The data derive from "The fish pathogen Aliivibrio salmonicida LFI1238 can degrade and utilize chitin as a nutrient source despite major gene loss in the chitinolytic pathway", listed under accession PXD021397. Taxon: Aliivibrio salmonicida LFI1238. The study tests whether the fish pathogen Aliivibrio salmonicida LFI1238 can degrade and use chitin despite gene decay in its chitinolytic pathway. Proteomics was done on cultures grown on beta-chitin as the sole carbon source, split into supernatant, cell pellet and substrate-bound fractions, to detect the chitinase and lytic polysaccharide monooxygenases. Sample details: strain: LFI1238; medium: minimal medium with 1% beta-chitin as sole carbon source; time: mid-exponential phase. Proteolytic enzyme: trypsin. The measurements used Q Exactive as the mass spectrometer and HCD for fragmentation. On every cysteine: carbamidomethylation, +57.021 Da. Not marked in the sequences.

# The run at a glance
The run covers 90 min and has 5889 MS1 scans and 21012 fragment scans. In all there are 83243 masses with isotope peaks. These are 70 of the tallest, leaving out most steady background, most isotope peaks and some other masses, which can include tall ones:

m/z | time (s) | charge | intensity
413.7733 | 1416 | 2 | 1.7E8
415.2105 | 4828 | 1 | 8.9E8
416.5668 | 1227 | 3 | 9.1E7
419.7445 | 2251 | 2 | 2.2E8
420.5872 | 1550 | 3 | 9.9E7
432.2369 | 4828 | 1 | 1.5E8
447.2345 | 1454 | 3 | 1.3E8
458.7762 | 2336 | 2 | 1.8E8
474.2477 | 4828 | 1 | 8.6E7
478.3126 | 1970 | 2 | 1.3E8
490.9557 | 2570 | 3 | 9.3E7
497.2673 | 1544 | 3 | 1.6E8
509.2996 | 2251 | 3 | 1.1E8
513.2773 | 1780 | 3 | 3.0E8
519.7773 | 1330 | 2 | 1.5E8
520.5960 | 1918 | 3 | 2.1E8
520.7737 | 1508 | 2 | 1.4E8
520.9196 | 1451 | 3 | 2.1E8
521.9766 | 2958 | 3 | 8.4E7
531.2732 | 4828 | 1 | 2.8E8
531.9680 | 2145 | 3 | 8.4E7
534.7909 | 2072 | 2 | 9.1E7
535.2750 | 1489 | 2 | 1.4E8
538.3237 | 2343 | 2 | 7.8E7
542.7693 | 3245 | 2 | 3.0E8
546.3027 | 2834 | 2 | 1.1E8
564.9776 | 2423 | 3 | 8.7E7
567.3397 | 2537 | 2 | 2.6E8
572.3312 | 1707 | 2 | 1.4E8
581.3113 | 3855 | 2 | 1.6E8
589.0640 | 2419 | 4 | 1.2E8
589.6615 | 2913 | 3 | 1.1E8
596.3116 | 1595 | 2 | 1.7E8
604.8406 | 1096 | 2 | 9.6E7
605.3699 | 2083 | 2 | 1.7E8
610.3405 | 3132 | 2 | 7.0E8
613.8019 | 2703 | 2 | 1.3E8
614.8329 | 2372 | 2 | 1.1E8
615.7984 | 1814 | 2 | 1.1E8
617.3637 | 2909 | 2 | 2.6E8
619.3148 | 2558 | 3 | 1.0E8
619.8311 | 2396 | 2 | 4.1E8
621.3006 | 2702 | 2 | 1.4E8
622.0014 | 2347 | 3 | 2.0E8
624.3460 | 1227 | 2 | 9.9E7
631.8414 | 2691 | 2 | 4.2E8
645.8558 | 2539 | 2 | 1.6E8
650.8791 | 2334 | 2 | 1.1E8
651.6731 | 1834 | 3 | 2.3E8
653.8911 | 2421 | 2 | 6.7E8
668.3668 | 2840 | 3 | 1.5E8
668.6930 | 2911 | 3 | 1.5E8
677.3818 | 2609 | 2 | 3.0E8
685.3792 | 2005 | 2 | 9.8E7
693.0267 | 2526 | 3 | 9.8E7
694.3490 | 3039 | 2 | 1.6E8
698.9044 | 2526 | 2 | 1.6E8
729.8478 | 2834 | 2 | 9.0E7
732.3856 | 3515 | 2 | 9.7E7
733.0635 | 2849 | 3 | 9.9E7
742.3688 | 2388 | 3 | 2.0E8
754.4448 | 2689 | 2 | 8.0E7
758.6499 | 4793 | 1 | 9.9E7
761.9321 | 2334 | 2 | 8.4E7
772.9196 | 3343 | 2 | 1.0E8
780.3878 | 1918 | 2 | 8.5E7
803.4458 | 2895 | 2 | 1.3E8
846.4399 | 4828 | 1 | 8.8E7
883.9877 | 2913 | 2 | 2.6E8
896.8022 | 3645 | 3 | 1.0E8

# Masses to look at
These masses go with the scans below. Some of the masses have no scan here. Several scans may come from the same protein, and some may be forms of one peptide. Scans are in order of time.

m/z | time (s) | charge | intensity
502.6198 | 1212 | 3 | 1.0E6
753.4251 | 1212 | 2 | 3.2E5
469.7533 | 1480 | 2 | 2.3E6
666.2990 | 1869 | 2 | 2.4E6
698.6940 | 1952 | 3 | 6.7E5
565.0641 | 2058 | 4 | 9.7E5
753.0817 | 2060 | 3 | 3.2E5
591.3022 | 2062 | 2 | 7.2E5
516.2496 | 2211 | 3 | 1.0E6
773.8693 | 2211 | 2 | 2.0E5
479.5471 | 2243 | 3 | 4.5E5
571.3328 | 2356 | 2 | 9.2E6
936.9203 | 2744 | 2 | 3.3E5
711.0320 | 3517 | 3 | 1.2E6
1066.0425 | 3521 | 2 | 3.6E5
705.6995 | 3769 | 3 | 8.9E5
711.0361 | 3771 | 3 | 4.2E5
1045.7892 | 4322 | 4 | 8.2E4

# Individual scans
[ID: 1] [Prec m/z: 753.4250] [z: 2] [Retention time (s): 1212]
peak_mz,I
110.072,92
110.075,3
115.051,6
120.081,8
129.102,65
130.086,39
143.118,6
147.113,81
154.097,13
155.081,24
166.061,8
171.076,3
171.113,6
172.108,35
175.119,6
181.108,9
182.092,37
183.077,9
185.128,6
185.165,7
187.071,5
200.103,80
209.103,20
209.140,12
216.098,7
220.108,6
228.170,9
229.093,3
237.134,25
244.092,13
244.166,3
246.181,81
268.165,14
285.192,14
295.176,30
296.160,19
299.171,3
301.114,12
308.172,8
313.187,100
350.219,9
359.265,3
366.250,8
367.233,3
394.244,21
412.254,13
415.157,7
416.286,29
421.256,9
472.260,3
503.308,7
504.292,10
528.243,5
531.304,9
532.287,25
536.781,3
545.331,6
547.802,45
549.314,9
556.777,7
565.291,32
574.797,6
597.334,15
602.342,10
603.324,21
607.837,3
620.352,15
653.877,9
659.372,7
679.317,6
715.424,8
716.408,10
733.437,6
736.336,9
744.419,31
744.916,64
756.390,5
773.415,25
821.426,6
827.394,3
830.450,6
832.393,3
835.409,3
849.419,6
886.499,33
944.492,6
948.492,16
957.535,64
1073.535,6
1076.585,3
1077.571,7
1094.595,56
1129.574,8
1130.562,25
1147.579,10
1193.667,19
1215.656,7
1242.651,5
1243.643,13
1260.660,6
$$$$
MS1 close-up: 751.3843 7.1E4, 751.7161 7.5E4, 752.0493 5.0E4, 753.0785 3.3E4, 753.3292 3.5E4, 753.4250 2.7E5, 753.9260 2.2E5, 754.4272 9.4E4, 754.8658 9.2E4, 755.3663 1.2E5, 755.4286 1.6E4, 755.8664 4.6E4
Match: QAIVHAINNEGIVK (0.99)
Annotated peaks: 110.072 (immonium H), 129.102 (y1-H2O), 130.086 (y1-NH3), 143.118 (int GI-CO), 147.113 (y1), 171.113 (int GI), 172.108 (a2), 181.108 (int HA-CO), 182.092 (b2-H2O), 183.077 (b2-NH3), 185.128 (int AI), 187.071 (int EG), 200.103 (b2), 209.103 (int HA), 209.140 (int VH-CO), 216.098 (int NE-CO), 228.170 (y2-H2O), 229.093 (int NN), 237.134 (int VH), 244.092 (int NE), 246.181 (y2), 285.192 (a3), 295.176 (b3-H2O), 296.160 (b3-NH3), 299.171 (int AIN), 301.114 (int NEG), 308.172 (int VHA), 313.187 (b3), 350.219 (int IVH), 359.265 (y3), 394.244 (b4-H2O), 412.254 (b4), 415.157 (int NNEG), 416.286 (y4), 421.256 (int AIVH), 472.260 (b9-H2O^2), 531.304 (b5-H2O), 532.287 (b5-NH3), 536.781 (b10-H2O^2), 545.331 (y5), 547.802 (y10^2), 549.314 (b5), 565.291 (b11-H2O^2), 597.334 (y11^2), 602.342 (b6-H2O), 603.324 (b6-NH3), 620.352 (b6), 653.877 (y12^2), 659.372 (y6), 715.424 (b7-H2O), 716.408 (b7-NH3), 733.437 (b7), 744.419 (precursor-H2O^2), 744.916 (precursor-NH3^2), 756.390 (y7-NH3), 773.415 (y7), 830.450 (b8-NH3), 886.499 (y8), 944.492 (b9-NH3), 957.535 (y9), 1073.535 (b10-NH3), 1076.585 (y10-H2O), 1077.571 (y10-NH3), 1094.595 (y10), 1129.574 (b11-H2O), 1130.562 (b11-NH3), 1147.579 (b11), 1193.667 (y11), 1242.651 (b12-H2O), 1243.643 (b12-NH3), 1260.660 (b12)

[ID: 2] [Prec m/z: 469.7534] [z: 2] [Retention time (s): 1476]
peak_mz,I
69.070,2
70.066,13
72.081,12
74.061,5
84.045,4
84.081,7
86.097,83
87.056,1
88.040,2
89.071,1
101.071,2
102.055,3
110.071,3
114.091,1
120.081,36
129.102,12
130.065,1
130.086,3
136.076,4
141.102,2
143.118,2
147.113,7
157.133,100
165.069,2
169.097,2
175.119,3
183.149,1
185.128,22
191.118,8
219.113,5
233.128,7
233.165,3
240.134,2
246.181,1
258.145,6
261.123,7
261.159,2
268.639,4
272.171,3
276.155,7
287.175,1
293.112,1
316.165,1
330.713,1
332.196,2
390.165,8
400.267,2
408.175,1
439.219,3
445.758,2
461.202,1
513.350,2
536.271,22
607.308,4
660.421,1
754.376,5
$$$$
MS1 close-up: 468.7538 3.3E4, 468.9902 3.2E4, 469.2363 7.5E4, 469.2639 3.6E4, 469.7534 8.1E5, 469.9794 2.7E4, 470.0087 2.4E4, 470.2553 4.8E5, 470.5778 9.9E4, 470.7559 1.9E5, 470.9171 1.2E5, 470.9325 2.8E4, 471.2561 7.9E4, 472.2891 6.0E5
Match: AIFAPYEK (0.99)
Annotated peaks: 70.066 (immonium P), 84.045 (immonium E-H2O), 84.081 (immonium K-NH3), 86.097 (immonium L/I), 102.055 (immonium E), 120.081 (immonium F), 129.102 (y1-H2O), 130.086 (y1-NH3), 136.076 (immonium Y), 141.102 (int AP-CO), 147.113 (y1), 157.133 (a2), 169.097 (int AP), 185.128 (b2), 191.118 (int FA-CO), 219.113 (int FA), 233.128 (int PY-CO), 233.165 (int IF-CO), 258.145 (y2-H2O), 261.123 (int PY), 261.159 (int IF), 268.639 (y4^2), 276.155 (y2), 293.112 (int YE), 316.165 (int FAP), 332.196 (b3), 390.165 (int PYE), 439.219 (y3), 461.202 (int APYE), 536.271 (y4), 607.308 (y5), 754.376 (y6)

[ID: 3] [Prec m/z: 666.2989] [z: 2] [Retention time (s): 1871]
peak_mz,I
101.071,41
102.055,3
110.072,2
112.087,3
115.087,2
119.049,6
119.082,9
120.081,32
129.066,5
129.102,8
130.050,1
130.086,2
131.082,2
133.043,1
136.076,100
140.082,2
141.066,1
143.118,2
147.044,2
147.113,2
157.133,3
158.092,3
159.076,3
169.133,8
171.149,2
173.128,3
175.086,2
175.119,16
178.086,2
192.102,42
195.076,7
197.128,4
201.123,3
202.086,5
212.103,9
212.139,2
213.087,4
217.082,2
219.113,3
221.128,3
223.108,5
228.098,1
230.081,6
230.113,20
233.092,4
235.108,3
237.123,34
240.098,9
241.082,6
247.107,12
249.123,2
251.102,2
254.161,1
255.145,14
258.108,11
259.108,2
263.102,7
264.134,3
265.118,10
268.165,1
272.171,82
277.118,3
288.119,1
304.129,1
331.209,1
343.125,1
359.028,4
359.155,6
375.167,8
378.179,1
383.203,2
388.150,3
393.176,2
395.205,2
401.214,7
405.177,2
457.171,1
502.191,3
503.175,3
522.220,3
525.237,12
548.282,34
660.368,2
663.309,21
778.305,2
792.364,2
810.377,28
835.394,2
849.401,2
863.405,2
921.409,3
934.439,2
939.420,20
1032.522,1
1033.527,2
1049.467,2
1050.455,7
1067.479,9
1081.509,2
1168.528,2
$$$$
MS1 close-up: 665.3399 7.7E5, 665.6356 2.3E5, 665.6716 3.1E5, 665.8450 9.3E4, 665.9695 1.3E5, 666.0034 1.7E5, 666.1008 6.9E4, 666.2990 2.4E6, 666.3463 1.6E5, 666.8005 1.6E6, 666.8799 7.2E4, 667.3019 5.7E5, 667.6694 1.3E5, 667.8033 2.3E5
Match: YTQEFDFEPR (0.99)
Annotated peaks: 101.071 (immonium Q), 102.055 (immonium E), 112.087 (immonium R-NH3), 120.081 (immonium F), 136.076 (immonium Y), 158.092 (y1-NH3), 175.119 (y1), 212.103 (int TQ-H2O), 230.113 (int TQ), 235.108 (int FD-CO), 237.123 (a2), 240.098 (int QE-H2O), 247.107 (b2-H2O), 249.123 (int EF-CO), 254.161 (y2-H2O), 255.145 (y2-NH3), 258.108 (int QE), 259.108 (int EF-H2O), 263.102 (int FD), 265.118 (b2), 272.171 (y2), 277.118 (int EF), 359.155 (int TQE), 375.167 (b3-H2O), 383.203 (y3-H2O), 393.176 (b3), 401.214 (y3), 405.177 (int QEF), 522.220 (b4), 525.237 (y8-H2O^2), 548.282 (y4), 663.309 (y5), 792.364 (y6-H2O), 810.377 (y6), 921.409 (y7-H2O), 939.420 (y7), 1049.467 (y8-H2O), 1050.455 (y8-NH3), 1067.479 (y8), 1168.528 (y9)

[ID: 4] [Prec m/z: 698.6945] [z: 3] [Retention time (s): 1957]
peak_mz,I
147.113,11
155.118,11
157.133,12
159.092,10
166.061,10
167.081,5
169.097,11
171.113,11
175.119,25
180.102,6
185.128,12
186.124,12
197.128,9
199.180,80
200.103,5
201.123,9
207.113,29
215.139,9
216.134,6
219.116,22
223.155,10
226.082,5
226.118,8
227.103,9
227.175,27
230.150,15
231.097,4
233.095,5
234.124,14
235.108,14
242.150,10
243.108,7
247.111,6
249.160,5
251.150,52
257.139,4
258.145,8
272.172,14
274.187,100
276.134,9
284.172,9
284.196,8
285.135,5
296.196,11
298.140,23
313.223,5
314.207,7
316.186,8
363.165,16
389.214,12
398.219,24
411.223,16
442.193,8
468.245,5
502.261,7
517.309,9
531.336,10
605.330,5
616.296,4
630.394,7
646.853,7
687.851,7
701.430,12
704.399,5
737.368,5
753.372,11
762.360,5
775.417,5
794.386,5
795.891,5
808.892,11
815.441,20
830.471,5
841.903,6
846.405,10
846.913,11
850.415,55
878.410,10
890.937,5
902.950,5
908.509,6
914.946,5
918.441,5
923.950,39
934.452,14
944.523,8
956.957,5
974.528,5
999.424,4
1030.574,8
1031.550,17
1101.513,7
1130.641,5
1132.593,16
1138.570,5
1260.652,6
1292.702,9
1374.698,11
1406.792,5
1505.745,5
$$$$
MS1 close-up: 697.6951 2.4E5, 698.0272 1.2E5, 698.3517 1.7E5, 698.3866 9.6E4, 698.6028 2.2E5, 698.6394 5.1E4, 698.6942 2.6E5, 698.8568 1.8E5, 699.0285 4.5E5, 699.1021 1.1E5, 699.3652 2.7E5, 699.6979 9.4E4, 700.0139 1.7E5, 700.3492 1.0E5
Match: LISFQMNQTSNEALKDVR (0.99)
Annotated peaks: 175.119 (y1), 199.180 (a2), 227.175 (b2), 274.187 (y2), 296.196 (b3-H2O), 313.223 (int ALK), 314.207 (b3), 363.165 (int SFQ), 389.214 (y3), 517.309 (y4), 630.394 (y5), 687.851 (y12^2), 701.430 (y6), 753.372 (y13^2), 808.892 (y14-NH3^2), 830.471 (y7), 890.937 (y15^2), 934.452 (y16^2), 944.523 (y8), 1031.550 (y9), 1132.593 (y10), 1260.652 (y11), 1374.698 (y12), 1505.745 (y13)

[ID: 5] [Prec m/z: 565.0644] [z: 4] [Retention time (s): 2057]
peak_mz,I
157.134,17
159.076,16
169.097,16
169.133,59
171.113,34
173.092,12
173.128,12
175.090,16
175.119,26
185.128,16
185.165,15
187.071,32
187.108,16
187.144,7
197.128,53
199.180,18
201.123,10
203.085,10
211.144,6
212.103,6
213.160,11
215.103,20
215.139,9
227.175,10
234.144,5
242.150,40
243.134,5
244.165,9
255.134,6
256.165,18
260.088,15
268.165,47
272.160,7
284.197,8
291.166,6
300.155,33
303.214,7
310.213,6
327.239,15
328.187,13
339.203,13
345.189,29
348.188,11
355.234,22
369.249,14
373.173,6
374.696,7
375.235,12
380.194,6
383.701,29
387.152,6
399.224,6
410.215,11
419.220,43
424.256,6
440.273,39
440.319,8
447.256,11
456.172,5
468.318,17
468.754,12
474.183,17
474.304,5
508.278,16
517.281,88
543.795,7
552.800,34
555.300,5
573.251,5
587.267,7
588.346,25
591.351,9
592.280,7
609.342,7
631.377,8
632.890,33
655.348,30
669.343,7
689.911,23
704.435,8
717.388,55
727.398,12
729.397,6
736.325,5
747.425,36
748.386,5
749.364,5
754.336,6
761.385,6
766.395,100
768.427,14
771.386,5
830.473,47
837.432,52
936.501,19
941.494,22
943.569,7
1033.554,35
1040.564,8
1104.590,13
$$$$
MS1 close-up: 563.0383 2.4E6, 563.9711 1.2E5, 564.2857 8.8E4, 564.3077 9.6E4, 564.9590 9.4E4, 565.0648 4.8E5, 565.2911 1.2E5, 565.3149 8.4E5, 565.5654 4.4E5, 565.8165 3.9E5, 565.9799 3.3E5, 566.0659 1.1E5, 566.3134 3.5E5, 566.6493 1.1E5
Match: VAALLSGDVDVIAPVAPNDHKR (0.99)
Annotated peaks: 157.134 (int AL-CO), 169.097 (int AP), 169.133 (int PV-CO), 171.113 (b2), 173.128 (int LS-CO), 175.119 (y1), 185.128 (int AL), 185.165 (int VI-CO), 187.108 (int DV-CO), 197.128 (int PV), 199.180 (int LL-CO), 201.123 (int LS), 212.103 (int PN), 213.160 (int VI), 215.103 (int DV), 227.175 (int LL), 242.150 (b3), 256.165 (int AAL), 260.088 (int SGD), 268.165 (int APV), 284.197 (int VIA), 303.214 (y2), 327.239 (a4), 328.187 (int DVI), 339.203 (int APVA), 345.189 (y9^3), 355.234 (b4), 369.249 (int AALL), 373.173 (int LSGD), 374.696 (y6-H2O^2), 383.701 (y6^2), 387.152 (int GDVD), 399.224 (int DVIA), 410.215 (y7-H2O^2), 419.220 (y7^2), 440.273 (y3), 468.318 (b5), 468.754 (y8^2), 508.278 (y9-H2O^2), 517.281 (y9^2), 543.795 (y10-H2O^2), 552.800 (y10^2), 555.300 (y4), 592.280 (int PNDHK), 609.342 (y11^2), 669.343 (y5), 727.398 (b8), 748.386 (y6-H2O), 749.364 (y6-NH3), 766.395 (y6), 837.432 (y7), 936.501 (y8), 941.494 (b10), 1033.554 (y9), 1040.564 (b11), 1104.590 (y10)
Another precursor seems to contribute: AMDNPARPLVAIVGGSK (3+, m/z 565.98): 203.085 (b2), 234.144 (y2), 291.166 (y3), 348.188 (y4), 447.256 (y5), 631.377 (y7)

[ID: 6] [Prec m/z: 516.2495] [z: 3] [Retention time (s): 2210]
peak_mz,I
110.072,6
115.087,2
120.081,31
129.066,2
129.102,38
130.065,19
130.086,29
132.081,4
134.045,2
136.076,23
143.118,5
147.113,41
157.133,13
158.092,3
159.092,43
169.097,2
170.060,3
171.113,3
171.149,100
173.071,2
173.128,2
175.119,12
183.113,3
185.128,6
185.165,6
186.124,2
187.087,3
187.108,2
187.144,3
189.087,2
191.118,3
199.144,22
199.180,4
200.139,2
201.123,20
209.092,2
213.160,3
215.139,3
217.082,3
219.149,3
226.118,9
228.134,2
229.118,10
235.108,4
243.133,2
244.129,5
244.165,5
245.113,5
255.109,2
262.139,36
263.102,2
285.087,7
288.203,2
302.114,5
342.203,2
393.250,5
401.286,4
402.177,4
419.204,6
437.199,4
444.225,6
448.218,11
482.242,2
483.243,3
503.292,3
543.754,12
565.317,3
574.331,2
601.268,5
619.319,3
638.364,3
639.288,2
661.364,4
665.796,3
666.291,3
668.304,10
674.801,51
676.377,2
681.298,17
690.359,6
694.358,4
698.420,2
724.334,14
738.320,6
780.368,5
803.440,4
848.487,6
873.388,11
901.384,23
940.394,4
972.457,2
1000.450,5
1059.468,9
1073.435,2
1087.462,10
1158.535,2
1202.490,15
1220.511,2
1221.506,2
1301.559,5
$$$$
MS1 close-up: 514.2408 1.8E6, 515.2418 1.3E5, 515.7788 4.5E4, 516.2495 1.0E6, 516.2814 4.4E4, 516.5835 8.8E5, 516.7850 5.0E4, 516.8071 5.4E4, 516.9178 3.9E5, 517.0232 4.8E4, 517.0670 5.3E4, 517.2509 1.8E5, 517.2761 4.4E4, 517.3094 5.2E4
Match: VVFDRFDGYWDK (0.99)
Annotated peaks: 120.081 (immonium F), 129.102 (y1-H2O), 130.086 (y1-NH3), 136.076 (immonium Y), 147.113 (y1), 159.092 (immonium W), 171.149 (a2), 199.144 (b2), 235.108 (int FD-CO), 244.129 (y2-H2O), 245.113 (y2-NH3), 262.139 (y2), 263.102 (int FD), 302.114 (int WD), 419.204 (int FDR), 448.218 (y3), 543.754 (y8^2), 601.268 (y9^2), 665.796 (y10-H2O^2), 666.291 (y10-NH3^2), 668.304 (y5), 674.801 (y10^2), 724.334 (y11^2)

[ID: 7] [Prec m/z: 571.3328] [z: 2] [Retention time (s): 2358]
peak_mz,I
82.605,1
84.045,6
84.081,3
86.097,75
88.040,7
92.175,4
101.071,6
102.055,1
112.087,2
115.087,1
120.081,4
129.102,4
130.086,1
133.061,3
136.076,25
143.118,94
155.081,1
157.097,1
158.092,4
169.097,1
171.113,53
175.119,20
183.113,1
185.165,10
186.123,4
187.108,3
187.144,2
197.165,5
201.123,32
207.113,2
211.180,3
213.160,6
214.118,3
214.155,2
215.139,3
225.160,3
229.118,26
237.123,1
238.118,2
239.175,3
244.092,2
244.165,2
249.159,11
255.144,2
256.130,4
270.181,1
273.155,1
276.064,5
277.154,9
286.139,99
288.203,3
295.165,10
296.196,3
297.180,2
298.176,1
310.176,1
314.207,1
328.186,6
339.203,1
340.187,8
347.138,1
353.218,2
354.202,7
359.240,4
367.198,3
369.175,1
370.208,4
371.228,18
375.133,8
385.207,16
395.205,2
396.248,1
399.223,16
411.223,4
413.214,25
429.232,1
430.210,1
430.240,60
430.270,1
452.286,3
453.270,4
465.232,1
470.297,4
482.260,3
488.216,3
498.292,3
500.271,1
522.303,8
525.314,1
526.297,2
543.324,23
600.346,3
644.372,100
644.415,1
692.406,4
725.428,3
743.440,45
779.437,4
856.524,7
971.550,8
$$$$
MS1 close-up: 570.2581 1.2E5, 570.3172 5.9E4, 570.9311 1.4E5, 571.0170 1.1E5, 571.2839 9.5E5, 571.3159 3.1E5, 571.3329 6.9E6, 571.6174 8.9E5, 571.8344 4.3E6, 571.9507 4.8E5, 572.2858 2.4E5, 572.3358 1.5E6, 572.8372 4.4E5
Match: GIDLVTLPGTR (0.99)
Annotated peaks: 86.097 (immonium L/I), 88.040 (immonium D), 112.087 (immonium R-NH3), 143.118 (a2), 155.081 (int PG), 158.092 (y1-NH3), 171.113 (b2), 175.119 (y1), 183.113 (int VT-H2O), 185.165 (int LV-CO), 187.144 (int TL-CO), 201.123 (int VT), 213.160 (int LV), 215.139 (int TL), 229.118 (int ID), 238.118 (int PGT-H2O), 256.130 (int PGT), 286.139 (b3), 296.196 (int LVT-H2O), 314.207 (int LVT), 328.186 (int DLV), 371.228 (a4), 399.223 (b4), 413.214 (y4-NH3), 429.232 (int DLVT), 430.240 (y4), 470.297 (a5), 498.292 (b5), 525.314 (y5-H2O), 526.297 (y5-NH3), 543.324 (y5), 644.372 (y6), 725.428 (y7-H2O), 743.440 (y7), 856.524 (y8), 971.550 (y9)
Another precursor seems to contribute: CDVLTTDQSGLYALR (3+, m/z 571.28): 276.064 (b2), 288.203 (y2), 359.240 (y3), 375.133 (b3), 488.216 (b4), 522.303 (y4), 692.406 (y6), 779.437 (y7)

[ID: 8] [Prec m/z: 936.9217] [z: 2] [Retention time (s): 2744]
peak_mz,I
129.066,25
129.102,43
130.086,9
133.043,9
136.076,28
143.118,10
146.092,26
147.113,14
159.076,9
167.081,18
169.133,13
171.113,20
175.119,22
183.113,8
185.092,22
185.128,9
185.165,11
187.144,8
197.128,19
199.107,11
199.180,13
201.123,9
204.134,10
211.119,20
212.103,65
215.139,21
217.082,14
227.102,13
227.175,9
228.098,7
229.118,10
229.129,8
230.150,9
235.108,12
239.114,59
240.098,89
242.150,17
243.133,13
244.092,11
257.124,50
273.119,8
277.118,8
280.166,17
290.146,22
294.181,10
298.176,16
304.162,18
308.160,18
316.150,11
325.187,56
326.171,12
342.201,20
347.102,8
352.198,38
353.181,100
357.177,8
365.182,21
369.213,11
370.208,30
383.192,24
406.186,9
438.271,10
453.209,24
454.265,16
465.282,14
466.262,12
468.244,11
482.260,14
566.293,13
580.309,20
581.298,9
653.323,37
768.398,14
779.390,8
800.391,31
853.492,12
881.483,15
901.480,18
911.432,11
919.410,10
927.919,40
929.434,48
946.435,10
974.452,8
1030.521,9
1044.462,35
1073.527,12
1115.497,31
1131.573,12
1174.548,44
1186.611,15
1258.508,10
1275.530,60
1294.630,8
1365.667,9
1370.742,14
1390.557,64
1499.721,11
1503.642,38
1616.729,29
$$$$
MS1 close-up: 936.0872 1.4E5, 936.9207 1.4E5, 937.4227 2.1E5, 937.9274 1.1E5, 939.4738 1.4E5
Match: QQLLDCADEFSLYRD (0.99)
Annotated peaks: 133.043 (immonium C(cam)), 136.076 (immonium Y), 183.113 (int SL-H2O), 199.180 (int LL-CO), 201.123 (int SL), 227.175 (int LL), 229.118 (int LD), 229.129 (a2), 235.108 (int FS), 239.114 (b2-H2O), 240.098 (b2-NH3), 242.150 (int QL), 257.124 (b2), 273.119 (y2-NH3), 277.118 (int EF), 290.146 (y2), 342.201 (int LLD), 347.102 (int DCA), 352.198 (b3-H2O), 353.181 (b3-NH3), 370.208 (b3), 453.209 (y3), 465.282 (b4-H2O), 466.262 (b4-NH3), 566.293 (y4), 580.309 (b5-H2O), 581.298 (b5-NH3), 653.323 (y5), 800.391 (y6), 911.432 (y7-H2O), 927.919 (precursor-H2O^2), 929.434 (y7), 1044.462 (y8), 1115.497 (y9), 1258.508 (y10-NH3), 1275.530 (y10), 1390.557 (y11), 1503.642 (y12), 1616.729 (y13)

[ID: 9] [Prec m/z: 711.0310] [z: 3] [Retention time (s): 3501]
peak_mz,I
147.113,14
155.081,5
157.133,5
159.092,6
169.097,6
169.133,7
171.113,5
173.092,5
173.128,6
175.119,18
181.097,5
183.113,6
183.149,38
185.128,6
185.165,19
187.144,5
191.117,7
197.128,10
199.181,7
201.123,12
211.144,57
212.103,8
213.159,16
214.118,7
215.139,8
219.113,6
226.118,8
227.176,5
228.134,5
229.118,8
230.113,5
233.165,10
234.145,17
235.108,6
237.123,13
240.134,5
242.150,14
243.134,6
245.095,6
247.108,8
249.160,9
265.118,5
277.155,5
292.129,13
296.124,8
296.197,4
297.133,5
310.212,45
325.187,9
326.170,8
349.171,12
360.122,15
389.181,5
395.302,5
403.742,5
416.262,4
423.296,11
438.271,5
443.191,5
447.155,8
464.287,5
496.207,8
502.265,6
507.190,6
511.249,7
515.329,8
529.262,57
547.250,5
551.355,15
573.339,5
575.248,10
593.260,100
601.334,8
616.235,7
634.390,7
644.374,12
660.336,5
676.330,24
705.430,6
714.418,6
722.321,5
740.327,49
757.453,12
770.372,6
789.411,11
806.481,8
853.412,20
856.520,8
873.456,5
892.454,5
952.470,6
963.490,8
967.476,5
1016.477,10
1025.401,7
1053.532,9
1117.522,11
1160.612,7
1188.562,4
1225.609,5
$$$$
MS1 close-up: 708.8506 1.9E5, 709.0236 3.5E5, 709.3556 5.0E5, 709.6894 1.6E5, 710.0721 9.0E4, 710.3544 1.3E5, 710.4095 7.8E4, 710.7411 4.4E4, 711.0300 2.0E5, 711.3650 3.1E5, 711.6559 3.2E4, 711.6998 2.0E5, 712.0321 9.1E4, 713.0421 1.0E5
Match: GAYPLVLQTATYLFPM(ox)DSK (0.99)
Annotated peaks: 147.113 (y1), 234.145 (y2), 292.129 (b3), 297.133 (y5^2), 310.212 (int PLV), 349.171 (y3), 360.122 (int PM(ox)D), 389.181 (b4), 423.296 (int PLVL), 447.155 (int PM(ox)DS), 496.207 (y4), 502.265 (b5), 507.190 (int FPM(ox)D), 529.262 (y5-CH4SO), 551.355 (int PLVLQ), 573.339 (a6), 575.248 (y5-H2O), 593.260 (y5), 601.334 (b6), 676.330 (y6-CH4SO), 714.418 (b7), 722.321 (y6-H2O), 740.327 (y6), 789.411 (y7-CH4SO), 853.412 (y7), 1016.477 (y8), 1117.522 (y9), 1188.562 (y10), 1225.609 (y11-CH4SO)

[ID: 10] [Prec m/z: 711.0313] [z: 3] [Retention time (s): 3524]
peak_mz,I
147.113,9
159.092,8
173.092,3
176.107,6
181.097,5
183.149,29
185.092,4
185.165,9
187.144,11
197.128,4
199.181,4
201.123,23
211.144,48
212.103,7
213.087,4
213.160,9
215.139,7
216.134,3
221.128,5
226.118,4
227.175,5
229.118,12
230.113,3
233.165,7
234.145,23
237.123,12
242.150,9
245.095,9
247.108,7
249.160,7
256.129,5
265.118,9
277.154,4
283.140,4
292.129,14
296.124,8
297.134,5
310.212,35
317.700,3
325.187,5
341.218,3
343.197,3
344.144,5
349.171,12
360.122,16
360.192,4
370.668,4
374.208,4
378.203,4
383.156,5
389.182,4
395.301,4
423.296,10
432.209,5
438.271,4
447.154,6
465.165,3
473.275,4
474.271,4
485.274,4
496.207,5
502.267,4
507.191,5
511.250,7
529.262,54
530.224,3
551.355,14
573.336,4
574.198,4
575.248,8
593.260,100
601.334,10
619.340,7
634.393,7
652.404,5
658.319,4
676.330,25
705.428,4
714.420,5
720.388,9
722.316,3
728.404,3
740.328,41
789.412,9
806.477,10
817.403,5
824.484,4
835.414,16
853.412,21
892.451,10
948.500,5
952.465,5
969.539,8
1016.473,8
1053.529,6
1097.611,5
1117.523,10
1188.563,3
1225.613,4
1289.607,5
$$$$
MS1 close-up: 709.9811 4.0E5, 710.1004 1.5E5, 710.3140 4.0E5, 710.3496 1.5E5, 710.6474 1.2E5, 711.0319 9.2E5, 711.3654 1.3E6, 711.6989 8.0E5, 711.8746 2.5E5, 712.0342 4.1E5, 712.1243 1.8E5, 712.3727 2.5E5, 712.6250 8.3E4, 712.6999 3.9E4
Same precursor as scan 9 and at about the same time. Recurring here: scan 9's y4, y5, y5^2, y6, y7, y8, y9 and y10.
Match: GAYPLVLQTATYLFPM(ox)DSK (0.99)
Annotated peaks: 147.113 (y1), 216.134 (y2-H2O), 234.145 (y2), 292.129 (b3), 297.134 (y5^2), 310.212 (int PLV), 325.187 (int LQT-H2O), 341.218 (int VLQ), 343.197 (int LQT), 349.171 (y3), 360.122 (int PM(ox)D), 360.192 (int TYL-H2O), 370.668 (y6^2), 374.208 (int YPL), 378.203 (int TYL), 389.182 (b4), 423.296 (int PLVL), 432.209 (y4-CH4SO), 447.154 (int PM(ox)DS), 473.275 (int YPLV), 474.271 (a5), 496.207 (y4), 502.267 (b5), 507.191 (int FPM(ox)D), 529.262 (y5-CH4SO), 551.355 (int PLVLQ), 573.336 (a6), 575.248 (y5-H2O), 593.260 (y5), 601.334 (b6), 652.404 (int PLVLQT), 676.330 (y6-CH4SO), 714.420 (b7), 722.316 (y6-H2O), 740.328 (y6), 789.412 (y7-CH4SO), 853.412 (y7), 1016.473 (y8), 1053.529 (y9-CH4SO), 1117.523 (y9), 1188.563 (y10), 1225.613 (y11-CH4SO), 1289.607 (y11)
Another precursor seems to contribute: DLDDDIKGKDVLLVEDIIDTGNTLSK (4+, m/z 711.87): 229.118 (b2), 344.144 (b3), 574.198 (b5), 619.340 (y6), 720.388 (y7), 835.414 (y8), 948.500 (y9)

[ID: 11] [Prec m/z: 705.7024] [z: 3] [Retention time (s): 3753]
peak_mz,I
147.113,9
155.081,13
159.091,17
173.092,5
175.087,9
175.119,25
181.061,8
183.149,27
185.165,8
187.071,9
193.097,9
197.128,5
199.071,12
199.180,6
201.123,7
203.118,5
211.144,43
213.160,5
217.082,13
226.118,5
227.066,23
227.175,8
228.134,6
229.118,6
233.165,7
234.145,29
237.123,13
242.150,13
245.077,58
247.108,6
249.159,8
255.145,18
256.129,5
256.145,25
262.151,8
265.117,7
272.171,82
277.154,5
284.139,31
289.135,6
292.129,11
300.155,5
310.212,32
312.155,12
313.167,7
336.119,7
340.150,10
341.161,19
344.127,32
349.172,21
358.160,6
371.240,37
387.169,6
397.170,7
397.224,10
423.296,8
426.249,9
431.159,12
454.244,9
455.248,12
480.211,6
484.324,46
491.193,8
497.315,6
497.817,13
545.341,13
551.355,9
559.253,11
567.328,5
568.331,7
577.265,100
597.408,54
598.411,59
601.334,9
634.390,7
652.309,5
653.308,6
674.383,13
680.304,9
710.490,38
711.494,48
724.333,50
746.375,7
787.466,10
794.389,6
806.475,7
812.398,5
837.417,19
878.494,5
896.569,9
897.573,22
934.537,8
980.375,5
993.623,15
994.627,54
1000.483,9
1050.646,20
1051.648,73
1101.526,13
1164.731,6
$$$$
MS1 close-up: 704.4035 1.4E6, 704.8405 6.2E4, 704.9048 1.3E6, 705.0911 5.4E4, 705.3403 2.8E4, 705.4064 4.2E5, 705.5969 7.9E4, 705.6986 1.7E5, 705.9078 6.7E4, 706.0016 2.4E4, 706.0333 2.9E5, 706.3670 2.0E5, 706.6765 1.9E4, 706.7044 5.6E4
Relative to scan 9, the neutral mass is about 15.99 Da lighter. Shared peaks include that scan's b3, b6, y1, y2 and y3. Moved by the same mass, divided by the ion's charge: that scan's y4 to 480.211, y5 to 577.265, y5^2 to 289.135, y6 to 724.333, y7 to 837.417.
Match: GAYPLVLQTATYLFPMDSK (0.99)
Annotated peaks: 147.113 (y1), 175.087 (y3^2), 234.145 (y2), 289.135 (y5^2), 292.129 (b3), 349.172 (y3), 480.211 (y4), 559.253 (y5-H2O), 577.265 (y5), 601.334 (b6), 724.333 (y6), 837.417 (y7), 1000.483 (y8), 1101.526 (y9)
Another precursor seems to contribute: EDIGPWLILVPR (2+, m/z 704.40): 175.119 (y1), 245.077 (b2), 272.171 (y2), 358.160 (b3), 371.240 (y3), 484.324 (y4), 597.408 (y5), 710.490 (y6), 896.569 (y7), 993.623 (y8), 1050.646 (y9)

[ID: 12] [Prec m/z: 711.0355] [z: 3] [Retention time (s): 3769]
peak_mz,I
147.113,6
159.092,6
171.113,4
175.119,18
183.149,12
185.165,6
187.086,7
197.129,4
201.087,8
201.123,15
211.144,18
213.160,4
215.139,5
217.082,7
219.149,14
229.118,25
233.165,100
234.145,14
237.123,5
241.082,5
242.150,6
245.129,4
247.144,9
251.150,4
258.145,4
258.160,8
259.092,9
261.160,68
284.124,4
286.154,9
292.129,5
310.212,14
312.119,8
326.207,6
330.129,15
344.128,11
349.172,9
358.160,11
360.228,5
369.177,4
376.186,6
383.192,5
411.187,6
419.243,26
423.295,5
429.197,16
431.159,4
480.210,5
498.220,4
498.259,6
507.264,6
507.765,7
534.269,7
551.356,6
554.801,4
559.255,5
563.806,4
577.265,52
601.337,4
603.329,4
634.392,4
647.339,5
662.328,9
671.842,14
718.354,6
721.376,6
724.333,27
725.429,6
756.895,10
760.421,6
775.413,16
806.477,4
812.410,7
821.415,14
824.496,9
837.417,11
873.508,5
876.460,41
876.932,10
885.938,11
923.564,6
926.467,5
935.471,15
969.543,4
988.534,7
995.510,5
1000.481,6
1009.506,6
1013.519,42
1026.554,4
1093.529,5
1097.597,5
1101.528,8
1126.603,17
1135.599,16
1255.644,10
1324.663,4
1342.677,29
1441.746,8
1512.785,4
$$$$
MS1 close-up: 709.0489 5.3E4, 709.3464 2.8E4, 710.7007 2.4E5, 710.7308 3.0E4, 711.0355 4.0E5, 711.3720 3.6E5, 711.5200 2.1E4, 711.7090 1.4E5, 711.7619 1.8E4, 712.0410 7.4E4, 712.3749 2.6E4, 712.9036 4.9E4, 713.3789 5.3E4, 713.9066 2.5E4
Match: IFVEEAVSELHTLQDMLR via the M+1 peak (0.99)
Annotated peaks: 171.113 (int AV), 175.119 (y1), 197.129 (int TL-H2O), 201.087 (int EA), 201.123 (int VE-CO), 215.139 (int TL), 217.082 (int SE), 219.149 (int FV-CO), 229.118 (int VE), 233.165 (a2), 241.082 (int EE-H2O), 242.150 (int LQ), 247.144 (int FV), 251.150 (int LH), 258.145 (int AVS), 259.092 (int EE), 261.160 (b2), 312.119 (int EEA-H2O), 330.129 (int EEA), 358.160 (int VEE), 360.228 (b3), 376.186 (int FVE), 419.243 (y3), 429.197 (int VEEA), 498.259 (y8-H2O^2), 507.264 (y8^2), 507.765 (y8^2+i), 534.269 (y4), 554.801 (y9-H2O^2), 563.806 (y9^2), 662.328 (y5), 671.842 (y11^2), 721.376 (y12^2), 756.895 (y13^2), 775.413 (y6), 812.410 (y14-H2O^2), 821.415 (y14^2), 876.460 (y7), 876.932 (y15-H2O^2), 885.938 (y15^2), 926.467 (y16-H2O^2), 935.471 (y16^2), 995.510 (y8-H2O), 1013.519 (y8), 1126.603 (y9), 1255.644 (y10), 1324.663 (y11-H2O), 1342.677 (y11), 1441.746 (y12), 1512.785 (y13)

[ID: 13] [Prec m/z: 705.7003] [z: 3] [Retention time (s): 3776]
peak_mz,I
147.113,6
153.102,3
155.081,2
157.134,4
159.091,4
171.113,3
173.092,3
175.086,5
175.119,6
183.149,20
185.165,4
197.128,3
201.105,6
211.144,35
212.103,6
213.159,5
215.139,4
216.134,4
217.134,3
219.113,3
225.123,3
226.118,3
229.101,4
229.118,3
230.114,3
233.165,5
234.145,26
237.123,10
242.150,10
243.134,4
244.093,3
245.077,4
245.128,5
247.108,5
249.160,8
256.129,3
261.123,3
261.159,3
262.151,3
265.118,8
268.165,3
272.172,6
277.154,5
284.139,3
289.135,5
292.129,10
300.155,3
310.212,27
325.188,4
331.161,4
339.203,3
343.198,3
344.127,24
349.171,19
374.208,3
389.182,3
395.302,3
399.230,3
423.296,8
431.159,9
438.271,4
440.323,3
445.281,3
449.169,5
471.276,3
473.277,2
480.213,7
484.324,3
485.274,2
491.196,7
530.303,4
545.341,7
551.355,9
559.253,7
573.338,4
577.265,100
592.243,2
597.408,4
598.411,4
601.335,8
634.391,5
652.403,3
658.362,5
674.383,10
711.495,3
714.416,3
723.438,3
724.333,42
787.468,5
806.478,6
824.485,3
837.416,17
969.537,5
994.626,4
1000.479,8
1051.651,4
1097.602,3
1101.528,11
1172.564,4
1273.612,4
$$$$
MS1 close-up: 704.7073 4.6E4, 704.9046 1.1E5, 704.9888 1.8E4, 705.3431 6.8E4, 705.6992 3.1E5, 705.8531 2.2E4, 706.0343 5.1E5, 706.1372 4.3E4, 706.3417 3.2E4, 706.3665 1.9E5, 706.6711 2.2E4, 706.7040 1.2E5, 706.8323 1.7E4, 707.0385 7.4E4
Same precursor as scan 11 and at about the same time. Shared peaks include that scan's y3, y4, y5, y5^2, y6, y7, y8 and y9.
Match: GAYPLVLQTATYLFPMDSK (0.99)
Annotated peaks: 147.113 (y1), 155.081 (int TA-H2O), 173.092 (int TA), 183.149 (int PL-CO), 185.165 (int LV-CO), 201.105 (int PM-CO), 211.144 (int PL), 212.103 (int QT-H2O), 213.159 (int LV), 216.134 (y2-H2O), 217.134 (int FP-CO), 229.101 (int PM), 230.114 (int QT), 233.165 (int LF-CO), 234.145 (y2), 237.123 (int TY-CO), 242.150 (int LQ), 245.128 (int FP), 247.108 (int TY-H2O), 249.160 (int YL-CO), 261.123 (int YP), 261.159 (int LF), 265.118 (int TY), 277.154 (int YL), 289.135 (y5^2), 292.129 (b3), 310.212 (int PLV), 325.188 (int LQT-H2O), 331.161 (y3-H2O), 343.198 (int LQT), 344.127 (int PMD), 349.171 (y3), 374.208 (int YPL), 389.182 (b4), 423.296 (int PLVL), 431.159 (int PMDS), 473.277 (int YPLV), 480.213 (y4), 491.196 (int FPMD), 551.355 (int PLVLQ), 559.253 (y5-H2O), 573.338 (a6), 577.265 (y5), 601.335 (b6), 652.403 (int PLVLQT), 714.416 (b7), 724.333 (y6), 837.416 (y7), 1000.479 (y8), 1097.602 (b11-H2O), 1101.528 (y9), 1172.564 (y10), 1273.612 (y11)

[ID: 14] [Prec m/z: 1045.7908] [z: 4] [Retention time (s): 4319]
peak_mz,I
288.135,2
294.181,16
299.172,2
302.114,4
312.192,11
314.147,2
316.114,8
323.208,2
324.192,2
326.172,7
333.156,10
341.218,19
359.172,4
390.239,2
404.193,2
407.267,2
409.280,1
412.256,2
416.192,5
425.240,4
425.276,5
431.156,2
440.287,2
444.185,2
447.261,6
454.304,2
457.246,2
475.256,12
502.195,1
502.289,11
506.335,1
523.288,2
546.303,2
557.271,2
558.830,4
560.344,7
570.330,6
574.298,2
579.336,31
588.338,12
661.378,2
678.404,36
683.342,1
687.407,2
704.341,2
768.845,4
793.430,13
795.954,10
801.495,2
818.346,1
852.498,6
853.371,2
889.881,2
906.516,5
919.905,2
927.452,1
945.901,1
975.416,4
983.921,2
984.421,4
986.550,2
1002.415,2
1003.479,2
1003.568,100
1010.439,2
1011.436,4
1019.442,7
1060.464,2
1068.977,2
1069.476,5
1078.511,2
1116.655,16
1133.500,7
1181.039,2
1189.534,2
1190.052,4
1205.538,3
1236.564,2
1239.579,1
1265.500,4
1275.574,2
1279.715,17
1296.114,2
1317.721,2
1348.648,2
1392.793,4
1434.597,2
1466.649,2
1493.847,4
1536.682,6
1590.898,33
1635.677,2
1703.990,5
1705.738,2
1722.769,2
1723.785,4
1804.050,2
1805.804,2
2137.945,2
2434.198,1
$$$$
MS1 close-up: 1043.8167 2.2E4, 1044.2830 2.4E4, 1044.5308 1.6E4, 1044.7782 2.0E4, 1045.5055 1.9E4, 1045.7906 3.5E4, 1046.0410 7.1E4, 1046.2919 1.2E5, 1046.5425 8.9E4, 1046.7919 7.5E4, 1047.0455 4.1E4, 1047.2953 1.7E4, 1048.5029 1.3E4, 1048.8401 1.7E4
Match: FNAAGLFYGHGTDNAWDEAVQLVLPTLYLPIDVPAHVR (0.99)
Annotated peaks: 294.181 (int LPT-H2O), 299.172 (int AVQ), 302.114 (int WD), 312.192 (int LPT), 314.147 (int NAAG), 316.114 (int DEA), 326.172 (int PID), 333.156 (b3), 341.218 (int VQL), 390.239 (int LYL), 404.193 (b4), 412.256 (int AVQL), 425.240 (int PIDV), 425.276 (int LPTL), 431.156 (int WDE), 440.287 (int VQLV), 444.185 (b5-NH3), 454.304 (int QLVL), 475.256 (int PTLY), 502.195 (int AWDE), 502.289 (y9^2), 546.303 (a6), 557.271 (b6-NH3), 558.830 (y10^2), 574.298 (b6), 579.336 (y5), 588.338 (int PTLYL), 661.378 (y6-NH3), 678.404 (y6), 704.341 (b7-NH3), 768.845 (b15^2), 793.430 (y7), 795.954 (y14^2), 852.498 (y15^2), 853.371 (b16-NH3^2), 906.516 (y8), 975.416 (b18-NH3^2), 983.921 (b18^2), 984.421 (b18^2+i), 986.550 (y9-NH3), 1003.568 (y9), 1010.439 (b19-H2O^2), 1019.442 (b19^2), 1060.464 (b20-NH3^2), 1068.977 (b20^2), 1078.511 (b10), 1116.655 (y10), 1181.039 (b22-NH3^2), 1189.534 (b22^2), 1279.715 (y11), 1392.793 (y12), 1493.847 (y13), 1536.682 (b15), 1590.898 (y14), 1703.990 (y15), 1705.738 (b16-NH3), 1722.769 (b16), 1723.785 (b16+i)

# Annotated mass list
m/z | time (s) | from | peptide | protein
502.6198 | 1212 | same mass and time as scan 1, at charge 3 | QAIVHAINNEGIVK | Transport protein, extracellular solute-binding protein (B6EP54)
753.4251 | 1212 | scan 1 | QAIVHAINNEGIVK | Transport protein, extracellular solute-binding protein (B6EP54)
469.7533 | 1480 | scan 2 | AIFAPYEK | Transport protein, extracellular solute-binding protein (B6EP54)
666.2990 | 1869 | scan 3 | YTQEFDFEPR | Transport protein, extracellular solute-binding protein (B6EP54)
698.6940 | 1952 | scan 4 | LISFQMNQTSNEALKDVR | Transport protein, extracellular solute-binding protein (B6EP54)
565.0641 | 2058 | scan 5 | VAALLSGDVDVIAPVAPNDHKR | Transport protein, extracellular solute-binding protein (B6EP54)
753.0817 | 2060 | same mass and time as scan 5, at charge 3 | VAALLSGDVDVIAPVAPNDHKR | Transport protein, extracellular solute-binding protein (B6EP54)
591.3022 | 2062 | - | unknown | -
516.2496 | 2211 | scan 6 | VVFDRFDGYWDK | Transport protein, extracellular solute-binding protein (B6EP54)
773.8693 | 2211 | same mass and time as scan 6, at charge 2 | VVFDRFDGYWDK | Transport protein, extracellular solute-binding protein (B6EP54)
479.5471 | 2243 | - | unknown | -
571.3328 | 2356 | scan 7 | GIDLVTLPGTR | Transport protein, extracellular solute-binding protein (B6EP54)
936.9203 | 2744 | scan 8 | QQLLDCADEFSLYRD | prmB
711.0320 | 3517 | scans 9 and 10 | GAYPLVLQTATYLFPM(ox)DSK | Transport protein, extracellular solute-binding protein (B6EP54)
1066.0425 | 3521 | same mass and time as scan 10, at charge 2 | GAYPLVLQTATYLFPM(ox)DSK | Transport protein, extracellular solute-binding protein (B6EP54)
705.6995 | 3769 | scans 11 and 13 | GAYPLVLQTATYLFPMDSK | Transport protein, extracellular solute-binding protein (B6EP54)
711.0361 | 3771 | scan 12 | IFVEEAVSELHTLQDMLR via the M+1 peak | prmB
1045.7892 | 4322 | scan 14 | FNAAGLFYGHGTDNAWDEAVQLVLPTLYLPIDVPAHVR | prmB

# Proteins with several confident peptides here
- Scans 1, 2, 3, 4, 5, 6, 7, 9, 10, 11 and 13: 8 peptides of Transport protein, extracellular solute-binding protein (VSAL_I0095, B6EP54). These scans cover residues 61-70, 119-126, 141-159, 203-214, 235-256, 262-290 and 293-306 of its 517 residues.
- Scans 8, 12 and 14: 3 peptides of Ribosomal protein uL3 glutamine methyltransferase (prmB, B6EII2). These scans cover residues 8-25, 31-68 and 300-314 of its 314 residues.